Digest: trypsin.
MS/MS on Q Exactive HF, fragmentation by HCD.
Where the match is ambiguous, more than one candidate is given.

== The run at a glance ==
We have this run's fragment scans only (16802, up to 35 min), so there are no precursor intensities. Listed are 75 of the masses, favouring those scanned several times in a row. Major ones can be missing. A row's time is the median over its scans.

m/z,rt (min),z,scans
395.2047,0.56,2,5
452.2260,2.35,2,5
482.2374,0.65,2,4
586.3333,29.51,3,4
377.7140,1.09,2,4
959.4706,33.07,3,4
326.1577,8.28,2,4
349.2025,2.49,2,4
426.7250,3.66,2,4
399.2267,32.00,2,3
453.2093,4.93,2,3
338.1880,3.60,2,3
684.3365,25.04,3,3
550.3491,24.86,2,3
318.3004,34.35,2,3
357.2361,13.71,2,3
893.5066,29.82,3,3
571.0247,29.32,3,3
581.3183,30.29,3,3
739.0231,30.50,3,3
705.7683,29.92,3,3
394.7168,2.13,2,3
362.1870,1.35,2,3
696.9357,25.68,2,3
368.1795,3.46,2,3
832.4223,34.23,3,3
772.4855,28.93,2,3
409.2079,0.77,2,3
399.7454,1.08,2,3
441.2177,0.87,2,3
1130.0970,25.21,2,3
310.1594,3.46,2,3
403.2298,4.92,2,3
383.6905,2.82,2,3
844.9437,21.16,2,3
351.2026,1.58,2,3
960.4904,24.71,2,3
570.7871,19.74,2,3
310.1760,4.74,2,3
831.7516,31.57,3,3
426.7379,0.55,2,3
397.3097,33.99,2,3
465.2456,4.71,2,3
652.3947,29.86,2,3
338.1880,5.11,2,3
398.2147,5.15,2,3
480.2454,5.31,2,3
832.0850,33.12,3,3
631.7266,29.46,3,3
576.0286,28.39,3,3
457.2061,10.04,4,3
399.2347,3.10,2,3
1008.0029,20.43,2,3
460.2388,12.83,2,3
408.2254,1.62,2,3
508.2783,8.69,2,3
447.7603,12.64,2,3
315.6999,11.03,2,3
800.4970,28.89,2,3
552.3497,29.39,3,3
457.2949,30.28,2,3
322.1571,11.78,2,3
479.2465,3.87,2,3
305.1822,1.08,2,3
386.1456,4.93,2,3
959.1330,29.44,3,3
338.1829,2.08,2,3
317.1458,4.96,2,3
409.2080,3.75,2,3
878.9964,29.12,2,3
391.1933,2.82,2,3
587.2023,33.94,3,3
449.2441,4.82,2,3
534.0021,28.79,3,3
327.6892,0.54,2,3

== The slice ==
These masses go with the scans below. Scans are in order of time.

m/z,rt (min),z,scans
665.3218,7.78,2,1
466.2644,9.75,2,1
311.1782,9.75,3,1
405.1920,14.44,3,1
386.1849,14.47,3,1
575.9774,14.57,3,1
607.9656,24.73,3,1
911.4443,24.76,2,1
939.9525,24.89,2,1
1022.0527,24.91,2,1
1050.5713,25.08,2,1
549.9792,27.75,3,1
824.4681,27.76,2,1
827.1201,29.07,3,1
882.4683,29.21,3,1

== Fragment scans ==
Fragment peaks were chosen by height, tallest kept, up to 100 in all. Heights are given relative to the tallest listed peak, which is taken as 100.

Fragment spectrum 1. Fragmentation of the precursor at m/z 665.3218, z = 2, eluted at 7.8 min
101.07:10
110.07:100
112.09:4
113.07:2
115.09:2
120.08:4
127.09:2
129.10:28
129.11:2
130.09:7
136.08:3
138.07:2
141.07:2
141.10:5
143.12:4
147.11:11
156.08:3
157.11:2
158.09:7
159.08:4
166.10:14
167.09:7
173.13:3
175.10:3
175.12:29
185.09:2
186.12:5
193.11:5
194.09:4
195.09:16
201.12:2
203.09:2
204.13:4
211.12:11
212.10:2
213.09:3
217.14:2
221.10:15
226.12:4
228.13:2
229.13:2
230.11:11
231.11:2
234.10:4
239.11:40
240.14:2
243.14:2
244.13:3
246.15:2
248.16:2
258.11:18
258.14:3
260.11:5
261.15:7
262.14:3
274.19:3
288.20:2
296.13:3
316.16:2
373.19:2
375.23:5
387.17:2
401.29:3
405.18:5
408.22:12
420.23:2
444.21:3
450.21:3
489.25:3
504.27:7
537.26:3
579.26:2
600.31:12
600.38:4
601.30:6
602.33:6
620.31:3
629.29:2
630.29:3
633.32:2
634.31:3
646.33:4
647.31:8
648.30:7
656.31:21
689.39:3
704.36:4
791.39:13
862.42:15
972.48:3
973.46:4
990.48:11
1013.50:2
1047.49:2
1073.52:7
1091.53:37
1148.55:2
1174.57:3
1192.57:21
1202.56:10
Suggested sequence: HTTQASAEETVR
How sure: confident
Identified fragments: 175.12 y1, 274.19 y2, 375.23 y3, 504.27 y4, 633.32 y5, 704.36 y6, 791.39 y7, 862.42 y8, 990.48 y9, 1091.53 y10, 1192.57 y11, 239.11 b2, 157.11 y1-18, 158.09 y1-17, 972.48 y9-18, 973.46 y9-17, 1073.52 y10-18, 537.26 y10-18^2+, 1174.57 y11-18, 221.10 b2-18, 450.21 b4-18, 405.18 b8-17^2+, 211.12 a2, 656.31 precursor-18^2+, 141.07 int AS-18, 159.08 int AS, 173.13 int TV-28, 201.12 int TV, 212.10 int TQ-18, 230.11 int TQ, 101.07 Q immonium, 110.07 H immonium, 112.09 R-17 immonium

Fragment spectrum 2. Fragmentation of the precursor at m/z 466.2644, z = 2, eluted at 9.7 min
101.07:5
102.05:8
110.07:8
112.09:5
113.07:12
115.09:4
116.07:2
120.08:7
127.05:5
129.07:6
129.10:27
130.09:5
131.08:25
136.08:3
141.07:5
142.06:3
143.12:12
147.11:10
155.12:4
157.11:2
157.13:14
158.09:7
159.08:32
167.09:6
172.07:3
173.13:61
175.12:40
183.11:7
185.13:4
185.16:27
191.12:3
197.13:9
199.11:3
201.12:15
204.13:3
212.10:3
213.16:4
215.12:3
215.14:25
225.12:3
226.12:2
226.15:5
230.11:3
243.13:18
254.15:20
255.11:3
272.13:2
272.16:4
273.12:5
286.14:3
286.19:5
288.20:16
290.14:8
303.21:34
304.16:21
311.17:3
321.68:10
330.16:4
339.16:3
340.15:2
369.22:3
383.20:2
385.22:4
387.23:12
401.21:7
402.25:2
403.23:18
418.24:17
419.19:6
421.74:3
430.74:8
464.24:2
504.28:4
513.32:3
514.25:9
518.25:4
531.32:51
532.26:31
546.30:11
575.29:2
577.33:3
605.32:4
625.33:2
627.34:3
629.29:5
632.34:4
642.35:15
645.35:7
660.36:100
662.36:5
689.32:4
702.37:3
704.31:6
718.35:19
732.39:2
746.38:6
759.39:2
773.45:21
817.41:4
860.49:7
Suggested sequence: ASIEIDRK
How sure: confident
Identified fragments: 147.11 y1, 303.21 y2, 418.24 y3, 531.32 y4, 660.36 y5, 773.45 y6, 387.23 y6^2+, 860.49 y7, 430.74 y7^2+, 159.08 b2, 272.16 b3, 129.10 y1-18, 130.09 y1-17, 286.19 y2-17, 513.32 y4-18, 642.35 y5-18, 321.68 y5-18^2+, 421.74 y7-18^2+, 141.07 b2-18, 254.15 b3-18, 131.08 a2, 330.16 int SIE, 385.22 int IDR, 102.05 E immonium, 112.09 R-17 immonium

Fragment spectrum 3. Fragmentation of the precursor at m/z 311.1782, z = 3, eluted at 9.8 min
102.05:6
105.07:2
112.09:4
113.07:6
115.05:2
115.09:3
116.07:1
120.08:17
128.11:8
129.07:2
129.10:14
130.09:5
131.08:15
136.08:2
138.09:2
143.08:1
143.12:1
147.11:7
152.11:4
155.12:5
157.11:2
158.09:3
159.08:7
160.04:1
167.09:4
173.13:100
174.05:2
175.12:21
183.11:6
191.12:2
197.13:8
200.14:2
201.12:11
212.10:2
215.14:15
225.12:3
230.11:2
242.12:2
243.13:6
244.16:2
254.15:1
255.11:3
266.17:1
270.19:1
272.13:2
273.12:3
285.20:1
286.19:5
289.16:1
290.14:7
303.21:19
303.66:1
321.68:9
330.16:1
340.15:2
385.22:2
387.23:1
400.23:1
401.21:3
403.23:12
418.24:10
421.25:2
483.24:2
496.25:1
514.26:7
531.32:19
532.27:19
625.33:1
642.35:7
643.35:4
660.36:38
Same neutral mass as scan 2, at another charge and at about the same time. Shared peaks include that scan's b2, y1, y2, y3, y4, y5 and y6^2+.
Suggested sequence: ASIEIDRK
How sure: confident
Identified fragments: 147.11 y1, 303.21 y2, 152.11 y2^2+, 418.24 y3, 531.32 y4, 266.17 y4^2+, 660.36 y5, 387.23 y6^2+, 159.08 b2, 129.10 y1-18, 130.09 y1-17, 285.20 y2-18, 286.19 y2-17, 400.23 y3-18, 401.21 y3-17, 642.35 y5-18, 321.68 y5-18^2+, 254.15 b3-18, 131.08 a2, 244.16 a3, 330.16 int SIE, 385.22 int IDR, 102.05 E immonium, 112.09 R-17 immonium

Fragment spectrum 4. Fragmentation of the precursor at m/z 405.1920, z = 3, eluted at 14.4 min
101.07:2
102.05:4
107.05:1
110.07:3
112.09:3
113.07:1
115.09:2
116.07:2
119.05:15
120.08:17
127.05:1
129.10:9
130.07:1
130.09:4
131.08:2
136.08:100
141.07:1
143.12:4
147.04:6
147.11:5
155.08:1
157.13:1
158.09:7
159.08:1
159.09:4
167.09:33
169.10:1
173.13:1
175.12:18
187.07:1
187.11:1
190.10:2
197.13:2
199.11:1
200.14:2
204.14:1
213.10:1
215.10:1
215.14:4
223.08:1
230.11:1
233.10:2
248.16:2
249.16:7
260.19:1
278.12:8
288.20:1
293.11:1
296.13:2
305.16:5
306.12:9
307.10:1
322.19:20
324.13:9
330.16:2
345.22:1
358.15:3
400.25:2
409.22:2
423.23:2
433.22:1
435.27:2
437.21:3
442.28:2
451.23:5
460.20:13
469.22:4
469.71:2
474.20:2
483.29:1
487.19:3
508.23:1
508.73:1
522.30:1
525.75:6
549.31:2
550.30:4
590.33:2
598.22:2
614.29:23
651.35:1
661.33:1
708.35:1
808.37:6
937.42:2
Suggested sequence: YLEH(+57.02)YEFR
How sure: leaning
Identified fragments: 175.12 y1, 322.19 y2, 451.23 y3, 614.29 y4, 808.37 y5, 937.42 y6, 525.75 y7^2+, 158.09 y1-17, 305.16 y2-17, 433.22 y3-18, 460.20 y6-18^2+, 249.16 a2, 293.11 int YE, 296.13 int EH(+57.02)-28, 306.12 int EH(+57.02)-18, 324.13 int EH(+57.02), 330.16 int H(+57.02)Y-28, 358.15 int H(+57.02)Y, 437.21 int LEH(+57.02), 487.19 int EH(+57.02)Y, 102.05 E immonium, 110.07 H immonium, 112.09 R-17 immonium, 120.08 F immonium, 136.08 Y immonium

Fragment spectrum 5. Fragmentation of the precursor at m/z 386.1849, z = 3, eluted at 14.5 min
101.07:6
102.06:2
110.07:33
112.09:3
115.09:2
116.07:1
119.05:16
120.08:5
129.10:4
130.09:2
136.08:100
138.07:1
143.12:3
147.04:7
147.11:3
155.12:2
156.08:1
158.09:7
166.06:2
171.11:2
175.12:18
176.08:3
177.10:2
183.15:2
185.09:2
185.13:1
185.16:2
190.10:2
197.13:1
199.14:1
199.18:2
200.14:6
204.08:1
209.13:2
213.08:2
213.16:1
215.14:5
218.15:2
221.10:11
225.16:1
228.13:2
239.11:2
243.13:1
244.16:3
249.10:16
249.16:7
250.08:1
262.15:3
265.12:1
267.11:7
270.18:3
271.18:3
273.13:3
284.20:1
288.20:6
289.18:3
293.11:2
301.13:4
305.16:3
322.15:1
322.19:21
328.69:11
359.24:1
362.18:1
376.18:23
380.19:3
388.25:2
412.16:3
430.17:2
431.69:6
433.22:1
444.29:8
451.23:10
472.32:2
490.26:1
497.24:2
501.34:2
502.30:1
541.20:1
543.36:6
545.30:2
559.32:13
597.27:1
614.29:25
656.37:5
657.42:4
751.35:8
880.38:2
Suggested sequence: YLEHYEFR
How sure: confident
Identified fragments: 175.12 y1, 322.19 y2, 451.23 y3, 614.29 y4, 751.35 y5, 376.18 y5^2+, 880.38 y6, 497.24 y7^2+, 158.09 y1-17, 305.16 y2-17, 433.22 y3-18, 597.27 y4-17, 431.69 y6-18^2+, 249.16 a2, 215.14 int LE-28, 239.11 int EH-28, 243.13 int LE, 249.10 int EH-18, 265.12 int YE-28, 267.11 int EH, 273.13 int HY-28, 293.11 int YE, 301.13 int HY, 362.18 int LEH-18, 380.19 int LEH, 412.16 int EHY-18, 430.17 int EHY, 102.06 E immonium, 110.07 H immonium, 112.09 R-17 immonium, 120.08 F immonium, 136.08 Y immonium

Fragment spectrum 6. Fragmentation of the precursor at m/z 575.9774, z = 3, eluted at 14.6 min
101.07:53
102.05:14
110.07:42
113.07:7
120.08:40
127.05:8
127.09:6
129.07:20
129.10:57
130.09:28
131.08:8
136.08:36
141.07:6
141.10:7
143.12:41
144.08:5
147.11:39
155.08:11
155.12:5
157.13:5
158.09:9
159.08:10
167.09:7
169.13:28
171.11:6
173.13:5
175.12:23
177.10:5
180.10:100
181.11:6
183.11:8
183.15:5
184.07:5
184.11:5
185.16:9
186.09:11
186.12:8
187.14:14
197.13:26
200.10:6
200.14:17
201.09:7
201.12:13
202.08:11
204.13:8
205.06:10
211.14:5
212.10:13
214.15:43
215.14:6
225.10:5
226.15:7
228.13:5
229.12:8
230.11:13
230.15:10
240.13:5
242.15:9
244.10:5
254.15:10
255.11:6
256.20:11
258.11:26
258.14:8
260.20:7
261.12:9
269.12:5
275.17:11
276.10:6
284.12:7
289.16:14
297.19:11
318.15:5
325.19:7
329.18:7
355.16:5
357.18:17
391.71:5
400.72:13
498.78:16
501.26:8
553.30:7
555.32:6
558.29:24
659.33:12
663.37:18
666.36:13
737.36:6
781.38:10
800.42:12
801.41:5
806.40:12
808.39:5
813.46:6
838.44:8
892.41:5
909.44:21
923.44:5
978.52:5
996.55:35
Suggested sequence: LM(+15.99)GAEVIPVHSGSATLK
How sure: confident
Identified fragments: 147.11 y1, 260.20 y2, 663.37 y7, 800.42 y8, 400.72 y8^2+, 996.55 y10, 498.78 y10^2+, 555.32 y11^2+, 261.12 b2, 318.15 b3, 129.10 y1-18, 130.09 y1-17, 391.71 y8-18^2+, 197.13 b2-64, 254.15 b3-64, 325.19 b4-64, 553.30 b6-64, 102.05 E immonium, 110.07 H immonium

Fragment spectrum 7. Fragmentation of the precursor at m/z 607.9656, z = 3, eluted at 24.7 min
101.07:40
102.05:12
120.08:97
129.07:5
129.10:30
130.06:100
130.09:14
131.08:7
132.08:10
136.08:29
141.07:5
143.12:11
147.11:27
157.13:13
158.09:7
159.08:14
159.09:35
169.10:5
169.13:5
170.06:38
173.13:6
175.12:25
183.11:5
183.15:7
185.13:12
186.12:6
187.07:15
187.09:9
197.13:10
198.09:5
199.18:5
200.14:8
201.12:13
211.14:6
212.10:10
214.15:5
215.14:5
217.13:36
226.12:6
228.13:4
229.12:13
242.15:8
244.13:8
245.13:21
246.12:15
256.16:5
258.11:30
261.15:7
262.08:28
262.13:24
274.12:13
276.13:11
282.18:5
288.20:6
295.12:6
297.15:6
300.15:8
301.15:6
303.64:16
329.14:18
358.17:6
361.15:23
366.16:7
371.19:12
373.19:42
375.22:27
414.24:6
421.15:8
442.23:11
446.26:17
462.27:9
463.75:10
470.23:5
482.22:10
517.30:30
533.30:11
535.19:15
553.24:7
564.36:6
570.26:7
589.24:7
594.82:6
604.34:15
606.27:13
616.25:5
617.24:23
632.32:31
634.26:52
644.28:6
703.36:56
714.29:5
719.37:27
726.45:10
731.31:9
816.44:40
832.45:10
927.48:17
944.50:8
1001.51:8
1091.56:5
Suggested sequence: SWM(+15.99)NVPFQLADAALDK
How sure: confident
Identified fragments: 147.11 y1, 262.13 y2, 375.22 y3, 446.26 y4, 517.30 y5, 632.32 y6, 703.36 y7, 816.44 y8, 944.50 y9, 1091.56 y10, 594.82 y11^2+, 274.12 b2, 421.15 b3, 535.19 b4, 634.26 b5, 731.31 b6, 129.10 y1-18, 130.09 y1-17, 244.13 y2-18, 927.48 y9-17, 463.75 y9-18^2+, 570.26 b5-64, 616.25 b5-18, 617.24 b5-17, 714.29 b6-17, 246.12 a2, 606.27 a5, 256.16 int AAL, 258.11 int ADA, 300.15 int LAD, 329.14 int ADAA, 361.15 int M(+15.99)NV, 371.19 int LADA, 373.19 int PFQ, 101.07 Q immonium, 120.08 F immonium, 159.09 W immonium

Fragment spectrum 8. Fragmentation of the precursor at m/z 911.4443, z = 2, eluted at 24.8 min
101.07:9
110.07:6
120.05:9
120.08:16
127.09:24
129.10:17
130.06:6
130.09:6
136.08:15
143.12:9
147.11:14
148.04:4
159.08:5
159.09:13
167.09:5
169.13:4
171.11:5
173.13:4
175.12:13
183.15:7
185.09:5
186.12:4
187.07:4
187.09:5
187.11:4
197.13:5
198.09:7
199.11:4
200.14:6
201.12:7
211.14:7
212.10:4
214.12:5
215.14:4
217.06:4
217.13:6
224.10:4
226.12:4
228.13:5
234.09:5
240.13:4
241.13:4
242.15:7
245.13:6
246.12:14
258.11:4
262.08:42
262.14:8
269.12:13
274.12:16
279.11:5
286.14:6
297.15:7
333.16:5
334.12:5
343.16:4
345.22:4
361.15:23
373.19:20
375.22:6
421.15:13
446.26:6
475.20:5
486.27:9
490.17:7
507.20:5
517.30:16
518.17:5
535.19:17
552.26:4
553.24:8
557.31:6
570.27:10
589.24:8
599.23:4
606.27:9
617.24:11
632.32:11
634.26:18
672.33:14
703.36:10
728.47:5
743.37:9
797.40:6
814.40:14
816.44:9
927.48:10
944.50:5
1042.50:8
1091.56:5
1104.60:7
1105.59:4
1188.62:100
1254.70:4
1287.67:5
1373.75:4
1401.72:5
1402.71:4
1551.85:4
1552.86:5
The same neutral mass as scan 7, at another charge and at about the same time. Shared peaks include scan 7's y3, y4, y5, y6, y7, y8, y9 and y10.
Suggested sequence: SWM(+15.99)NVPFQLADAALDK
How sure: confident
Identified fragments: 147.11 y1, 262.14 y2, 375.22 y3, 446.26 y4, 517.30 y5, 632.32 y6, 703.36 y7, 816.44 y8, 944.50 y9, 1091.56 y10, 1188.62 y11, 1287.67 y12, 1401.72 y13, 274.12 b2, 421.15 b3, 535.19 b4, 634.26 b5, 129.10 y1-18, 130.09 y1-17, 927.48 y9-17, 518.17 b4-17, 570.27 b5-64, 617.24 b5-17, 246.12 a2, 507.20 a4, 606.27 a5, 258.11 int ADA, 361.15 int M(+15.99)NV, 373.19 int PFQ, 486.27 int PFQL, 557.31 int PFQLA, 672.33 int PFQLAD, 101.07 Q immonium, 120.08 F immonium, 159.09 W immonium

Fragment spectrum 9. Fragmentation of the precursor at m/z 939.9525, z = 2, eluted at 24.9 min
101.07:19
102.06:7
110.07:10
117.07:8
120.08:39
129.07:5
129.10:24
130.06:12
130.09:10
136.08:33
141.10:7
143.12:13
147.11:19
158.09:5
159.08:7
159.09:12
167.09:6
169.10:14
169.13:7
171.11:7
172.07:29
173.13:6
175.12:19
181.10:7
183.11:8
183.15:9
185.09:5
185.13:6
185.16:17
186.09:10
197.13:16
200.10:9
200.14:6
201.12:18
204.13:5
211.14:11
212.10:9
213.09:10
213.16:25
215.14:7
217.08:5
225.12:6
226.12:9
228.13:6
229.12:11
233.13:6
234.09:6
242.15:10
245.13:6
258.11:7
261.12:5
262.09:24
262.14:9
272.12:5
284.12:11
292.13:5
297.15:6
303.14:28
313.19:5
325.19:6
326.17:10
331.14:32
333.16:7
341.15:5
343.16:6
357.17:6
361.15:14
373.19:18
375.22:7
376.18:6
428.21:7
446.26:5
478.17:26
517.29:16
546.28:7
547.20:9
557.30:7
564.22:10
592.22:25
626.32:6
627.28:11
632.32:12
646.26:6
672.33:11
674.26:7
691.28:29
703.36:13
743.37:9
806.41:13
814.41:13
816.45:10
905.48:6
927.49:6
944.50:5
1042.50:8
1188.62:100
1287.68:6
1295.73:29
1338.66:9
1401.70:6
Compared with scan 7, this peptide measures about 57.02 Da heavier. Recurring here: that scan's y1, y2, y3, y4, y5, y6, y7 and y9. Shifted by that mass: that scan's b2 to 331.14, b3 to 478.17, b4 to 592.22, b5 to 691.28.
Suggested sequence: (+57.02)-SWM(+15.99)NVPFQLADAALDK
How sure: leaning
Identified fragments: 147.11 y1, 262.14 y2, 375.22 y3, 446.26 y4, 517.29 y5, 632.32 y6, 703.36 y7, 944.50 y9, 546.28 y10^2+, 1188.62 y11, 1287.68 y12, 331.14 b2, 478.17 b3, 592.22 b4, 691.28 b5, 129.10 y1-18, 130.09 y1-17, 627.28 b5-64, 674.26 b5-17, 117.07 a1, 303.14 a2, 564.22 a4, 258.11 int ADA, 313.19 int QLA, 361.15 int M(+15.99)NV, 373.19 int PFQ, 428.21 int QLAD, 672.33 int PFQLAD, 101.07 Q immonium, 120.08 F immonium, 159.09 W immonium

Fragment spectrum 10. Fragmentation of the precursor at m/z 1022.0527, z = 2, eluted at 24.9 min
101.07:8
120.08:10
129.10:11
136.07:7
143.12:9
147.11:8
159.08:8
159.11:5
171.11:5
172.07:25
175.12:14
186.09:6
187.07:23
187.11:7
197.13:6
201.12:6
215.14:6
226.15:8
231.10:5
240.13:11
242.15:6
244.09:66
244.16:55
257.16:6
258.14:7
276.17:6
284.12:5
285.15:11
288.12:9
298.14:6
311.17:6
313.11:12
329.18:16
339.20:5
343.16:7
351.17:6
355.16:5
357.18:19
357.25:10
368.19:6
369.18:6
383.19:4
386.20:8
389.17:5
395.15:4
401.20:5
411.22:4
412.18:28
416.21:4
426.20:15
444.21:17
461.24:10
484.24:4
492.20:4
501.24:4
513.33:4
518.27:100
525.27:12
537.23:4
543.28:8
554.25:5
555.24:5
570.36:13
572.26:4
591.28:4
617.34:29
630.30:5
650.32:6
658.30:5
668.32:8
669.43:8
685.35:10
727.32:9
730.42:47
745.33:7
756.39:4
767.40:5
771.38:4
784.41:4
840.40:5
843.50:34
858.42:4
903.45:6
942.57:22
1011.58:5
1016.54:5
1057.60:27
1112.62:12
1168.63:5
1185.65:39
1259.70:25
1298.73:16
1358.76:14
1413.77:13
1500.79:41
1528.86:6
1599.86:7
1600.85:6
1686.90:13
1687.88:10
Suggested sequence: GNITEGLVFTNEVVGGVIPK
How sure: confident
Identified fragments: 147.11 y1, 244.16 y2, 357.25 y3, 513.33 y5, 570.36 y6, 669.43 y7, 1011.58 y10, 1112.62 y11, 1259.70 y12, 1358.76 y13, 1528.86 y15, 172.07 b2, 285.15 b3, 386.20 b4, 572.26 b6, 685.35 b7, 784.41 b8, 129.10 y1-18, 226.15 y2-18, 368.19 b4-18, 369.18 b4-17, 554.25 b6-18, 555.24 b6-17, 668.32 b7-17, 767.40 b8-17, 257.16 a3, 288.12 int TEG, 311.17 int NIT-18, 329.18 int NIT, 343.16 int NEV, 401.20 int ITEG, 444.21 int TNEV, 492.20 int FTNE, 120.08 F immonium

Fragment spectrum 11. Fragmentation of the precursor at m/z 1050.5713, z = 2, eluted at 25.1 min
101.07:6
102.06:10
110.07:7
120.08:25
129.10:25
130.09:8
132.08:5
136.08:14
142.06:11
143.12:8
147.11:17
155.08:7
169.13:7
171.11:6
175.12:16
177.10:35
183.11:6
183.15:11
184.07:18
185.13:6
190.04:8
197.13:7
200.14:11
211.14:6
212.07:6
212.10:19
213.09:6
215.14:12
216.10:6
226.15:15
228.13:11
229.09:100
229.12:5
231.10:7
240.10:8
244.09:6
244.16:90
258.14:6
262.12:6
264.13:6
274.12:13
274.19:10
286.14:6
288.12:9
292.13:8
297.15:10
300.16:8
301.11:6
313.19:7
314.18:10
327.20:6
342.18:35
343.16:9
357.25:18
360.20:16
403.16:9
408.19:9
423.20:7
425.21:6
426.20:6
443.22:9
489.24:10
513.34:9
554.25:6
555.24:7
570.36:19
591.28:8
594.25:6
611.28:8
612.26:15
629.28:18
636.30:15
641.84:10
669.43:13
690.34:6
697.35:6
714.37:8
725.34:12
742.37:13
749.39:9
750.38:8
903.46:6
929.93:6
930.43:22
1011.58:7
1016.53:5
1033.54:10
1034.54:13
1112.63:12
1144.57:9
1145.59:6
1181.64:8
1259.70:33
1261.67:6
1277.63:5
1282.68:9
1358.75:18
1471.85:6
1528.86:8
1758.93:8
Relative to scan 10, this peptide measures about 57.04 Da heavier. The peaks in common include that scan's y5, y6, y7, y10, y11, y12, y13 and y15. Shifted by that mass: scan 10's b7 to 742.37.
Suggested sequence: (+57.02)-GNITEGLVFTNEVVGGVIPK
How sure: tentative
Identified fragments: 147.11 y1, 244.16 y2, 357.25 y3, 513.34 y5, 570.36 y6, 669.43 y7, 1011.58 y10, 1112.63 y11, 1259.70 y12, 1358.75 y13, 1471.85 y14, 1528.86 y15, 229.09 b2, 342.18 b3, 443.22 b4, 629.28 b6, 742.37 b7, 129.10 y1-18, 130.09 y1-17, 226.15 y2-18, 212.07 b2-17, 425.21 b4-18, 426.20 b4-17, 555.24 b5-17, 611.28 b6-18, 612.26 b6-17, 725.34 b7-17, 314.18 a3, 143.12 int GL-28, 171.11 int GL, 183.15 int IP-28, 197.13 int IT-18, 200.14 int NI-28, 211.14 int IP, 213.09 int TE-18, 215.14 int IT, 216.10 int TN, 228.13 int NI, 229.12 int EV, 231.10 int TE, 244.09 int NE, 288.12 int TEG, 300.16 int EGL, 313.19 int VVGG, 327.20 int GGVI, 102.06 E immonium, 120.08 F immonium

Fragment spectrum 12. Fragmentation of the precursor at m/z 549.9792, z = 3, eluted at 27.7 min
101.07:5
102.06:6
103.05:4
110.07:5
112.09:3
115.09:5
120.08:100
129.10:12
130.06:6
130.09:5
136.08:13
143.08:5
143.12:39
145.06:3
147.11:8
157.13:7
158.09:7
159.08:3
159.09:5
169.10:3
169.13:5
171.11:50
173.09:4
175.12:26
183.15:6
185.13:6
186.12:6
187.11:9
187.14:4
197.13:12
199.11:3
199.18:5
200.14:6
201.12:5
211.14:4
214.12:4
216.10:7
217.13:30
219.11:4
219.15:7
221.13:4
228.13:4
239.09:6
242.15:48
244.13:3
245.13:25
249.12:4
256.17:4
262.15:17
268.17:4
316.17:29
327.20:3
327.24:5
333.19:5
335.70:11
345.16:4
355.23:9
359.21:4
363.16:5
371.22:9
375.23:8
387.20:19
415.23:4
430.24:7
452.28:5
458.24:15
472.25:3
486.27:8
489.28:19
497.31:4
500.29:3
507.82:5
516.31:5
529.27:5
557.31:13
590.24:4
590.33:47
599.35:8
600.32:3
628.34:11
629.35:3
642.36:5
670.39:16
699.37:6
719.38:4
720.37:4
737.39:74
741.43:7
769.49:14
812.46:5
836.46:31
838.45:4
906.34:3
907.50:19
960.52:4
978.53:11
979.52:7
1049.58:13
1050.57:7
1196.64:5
Suggested sequence: VAALPFAAAVFTNLSR
How sure: confident
Identified fragments: 175.12 y1, 262.15 y2, 375.23 y3, 489.28 y4, 590.33 y5, 737.39 y6, 836.46 y7, 907.50 y8, 978.53 y9, 1049.58 y10, 1196.64 y11, 171.11 b2, 242.15 b3, 355.23 b4, 452.28 b5, 599.35 b6, 670.39 b7, 741.43 b8, 812.46 b9, 158.09 y1-17, 245.13 y2-17, 472.25 y4-17, 719.38 y6-18, 960.52 y9-18, 143.12 a2, 327.24 a4, 115.09 int AA-28, 143.08 int AA, 157.13 int AL-28, 183.15 int LP-28, 185.13 int AL, 200.14 int NL-28, 201.12 int LS, 211.14 int LP, 214.12 int AAA, 216.10 int TN, 219.11 int FA, 221.13 int FT-28, 228.13 int NL, 249.12 int FT, 256.17 int AAL, 316.17 int PFA, 345.16 int FTN-18, 363.16 int FTN, 387.20 int PFAA, 458.24 int PFAAA, 557.31 int PFAAAV, 112.09 R-17 immonium, 120.08 F immonium

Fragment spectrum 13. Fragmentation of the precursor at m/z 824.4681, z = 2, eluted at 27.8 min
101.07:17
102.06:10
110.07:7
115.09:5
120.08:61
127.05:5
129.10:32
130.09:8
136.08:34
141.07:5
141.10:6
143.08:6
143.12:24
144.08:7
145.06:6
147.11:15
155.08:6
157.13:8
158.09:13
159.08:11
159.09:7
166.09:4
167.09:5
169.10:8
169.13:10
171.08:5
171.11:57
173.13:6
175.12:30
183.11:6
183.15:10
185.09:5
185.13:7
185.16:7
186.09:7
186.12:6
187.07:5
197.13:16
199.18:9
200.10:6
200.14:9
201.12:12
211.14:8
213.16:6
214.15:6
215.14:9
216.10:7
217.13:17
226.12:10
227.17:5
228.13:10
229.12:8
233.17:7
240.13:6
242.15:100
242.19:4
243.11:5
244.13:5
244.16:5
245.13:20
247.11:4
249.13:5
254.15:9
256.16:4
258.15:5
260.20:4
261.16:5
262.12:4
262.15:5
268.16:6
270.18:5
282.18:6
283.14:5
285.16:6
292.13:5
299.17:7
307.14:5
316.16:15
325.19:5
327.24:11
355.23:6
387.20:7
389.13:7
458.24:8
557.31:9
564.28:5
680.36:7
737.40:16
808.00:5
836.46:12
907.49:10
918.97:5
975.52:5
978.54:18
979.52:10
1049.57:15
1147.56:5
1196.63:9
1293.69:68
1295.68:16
Same neutral mass as scan 12, at another charge and at about the same time. Shared peaks include that scan's y1, y2, y6, y7, y8, y9, y10 and y11.
Suggested sequence: VAALPFAAAVFTNLSR
How sure: fairly confident
Identified fragments: 175.12 y1, 262.15 y2, 737.40 y6, 836.46 y7, 907.49 y8, 978.54 y9, 1049.57 y10, 1196.63 y11, 1293.69 y12, 171.11 b2, 242.15 b3, 355.23 b4, 158.09 y1-17, 245.13 y2-17, 143.12 a2, 214.15 a3, 327.24 a4, 115.09 int AA-28, 143.08 int AA, 157.13 int AL-28, 173.13 int LS-28, 183.11 int LS-18, 183.15 int LP-28, 185.13 int AL, 200.14 int NL-28, 201.12 int LS, 211.14 int LP, 216.10 int TN, 228.13 int NL, 249.13 int FT, 256.16 int AAL, 282.18 int ALP, 316.16 int PFA, 387.20 int PFAA, 458.24 int PFAAA, 557.31 int PFAAAV, 120.08 F immonium

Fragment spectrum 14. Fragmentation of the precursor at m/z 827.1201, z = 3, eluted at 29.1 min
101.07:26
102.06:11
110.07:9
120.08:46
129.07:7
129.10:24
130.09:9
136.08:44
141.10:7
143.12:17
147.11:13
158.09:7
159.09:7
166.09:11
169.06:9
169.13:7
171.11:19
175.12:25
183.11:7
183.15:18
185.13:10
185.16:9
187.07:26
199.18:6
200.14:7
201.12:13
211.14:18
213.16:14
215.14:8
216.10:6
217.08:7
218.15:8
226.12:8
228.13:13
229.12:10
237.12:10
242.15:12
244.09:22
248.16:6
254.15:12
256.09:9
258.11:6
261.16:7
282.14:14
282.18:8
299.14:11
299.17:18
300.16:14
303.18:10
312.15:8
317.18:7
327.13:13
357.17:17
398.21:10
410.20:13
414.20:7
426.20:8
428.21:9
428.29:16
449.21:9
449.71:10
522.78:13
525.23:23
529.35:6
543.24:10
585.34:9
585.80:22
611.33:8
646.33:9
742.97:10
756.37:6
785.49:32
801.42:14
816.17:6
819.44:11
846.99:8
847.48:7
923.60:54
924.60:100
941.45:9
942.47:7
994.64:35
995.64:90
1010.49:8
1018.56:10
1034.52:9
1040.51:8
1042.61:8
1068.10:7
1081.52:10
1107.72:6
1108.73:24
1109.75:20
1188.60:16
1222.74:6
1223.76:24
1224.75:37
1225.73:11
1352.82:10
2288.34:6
Suggested sequence: EGSAVETITALVHEGQALVVQVTK
How sure: fairly confident
Identified fragments: 147.11 y1, 248.16 y2, 1042.61 y10, 846.99 y16^2+, 1018.56 y19^2+, 1068.10 y20^2+, 187.07 b2, 129.10 y1-18, 130.09 y1-17, 169.06 b2-18, 256.09 b3-18, 327.13 b4-18, 426.20 b5-18, 941.45 b10-18, 102.06 a1, 101.07 Q immonium, 110.07 H immonium

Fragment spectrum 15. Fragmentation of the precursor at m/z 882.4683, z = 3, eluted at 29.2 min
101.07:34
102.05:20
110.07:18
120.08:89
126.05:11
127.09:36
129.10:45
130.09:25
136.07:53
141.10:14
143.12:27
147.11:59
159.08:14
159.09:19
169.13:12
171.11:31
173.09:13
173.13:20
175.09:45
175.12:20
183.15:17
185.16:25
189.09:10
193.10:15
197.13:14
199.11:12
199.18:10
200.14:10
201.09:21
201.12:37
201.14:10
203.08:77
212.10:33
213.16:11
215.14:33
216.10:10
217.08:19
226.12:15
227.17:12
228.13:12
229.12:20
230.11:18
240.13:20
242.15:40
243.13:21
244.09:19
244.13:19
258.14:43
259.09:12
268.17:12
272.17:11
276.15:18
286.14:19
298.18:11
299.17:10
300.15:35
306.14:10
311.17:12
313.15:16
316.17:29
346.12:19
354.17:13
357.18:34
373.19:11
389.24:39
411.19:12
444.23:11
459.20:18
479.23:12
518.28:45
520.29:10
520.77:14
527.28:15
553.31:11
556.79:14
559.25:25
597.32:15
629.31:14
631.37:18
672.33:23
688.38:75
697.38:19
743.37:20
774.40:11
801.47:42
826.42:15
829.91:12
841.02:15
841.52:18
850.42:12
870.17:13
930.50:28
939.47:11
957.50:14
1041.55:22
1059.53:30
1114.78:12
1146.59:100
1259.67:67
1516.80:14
Suggested sequence: AMLQDIATLTAGTVISEEIGLELEK
How sure: confident
Identified fragments: 147.11 y1, 276.15 y2, 389.24 y3, 518.28 y4, 631.37 y5, 688.38 y6, 801.47 y7, 930.50 y8, 1146.59 y10, 1259.67 y11, 1516.80 y14, 203.08 b2, 316.17 b3, 444.23 b4, 559.25 b5, 672.33 b6, 743.37 b7, 957.50 b9, 129.10 y1-18, 130.09 y1-17, 258.14 y2-18, 1041.55 y9-18, 826.42 b8-18, 175.09 a2, 212.10 int TAG-18, 230.11 int TAG, 300.15 int DIA, 346.12 int SEE, 357.18 int LQD, 373.19 int MLQ, 459.20 int ISEE, 101.07 Q immonium, 102.05 E immonium

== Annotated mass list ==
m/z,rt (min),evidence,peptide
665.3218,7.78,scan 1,HTTQASAEETVR
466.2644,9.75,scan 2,ASIEIDRK
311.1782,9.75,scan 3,ASIEIDRK
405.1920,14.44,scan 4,YLEH(+57.02)YEFR (uncertain)
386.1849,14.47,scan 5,YLEHYEFR
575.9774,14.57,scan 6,LM(+15.99)GAEVIPVHSGSATLK
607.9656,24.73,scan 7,SWM(+15.99)NVPFQLADAALDK
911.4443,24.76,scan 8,SWM(+15.99)NVPFQLADAALDK
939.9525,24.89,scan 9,(+57.02)-SWM(+15.99)NVPFQLADAALDK (uncertain)
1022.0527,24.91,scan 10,GNITEGLVFTNEVVGGVIPK
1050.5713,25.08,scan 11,(+57.02)-GNITEGLVFTNEVVGGVIPK (uncertain)
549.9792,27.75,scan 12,VAALPFAAAVFTNLSR
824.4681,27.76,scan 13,VAALPFAAAVFTNLSR
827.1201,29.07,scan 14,EGSAVETITALVHEGQALVVQVTK
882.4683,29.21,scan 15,AMLQDIATLTAGTVISEEIGLELEK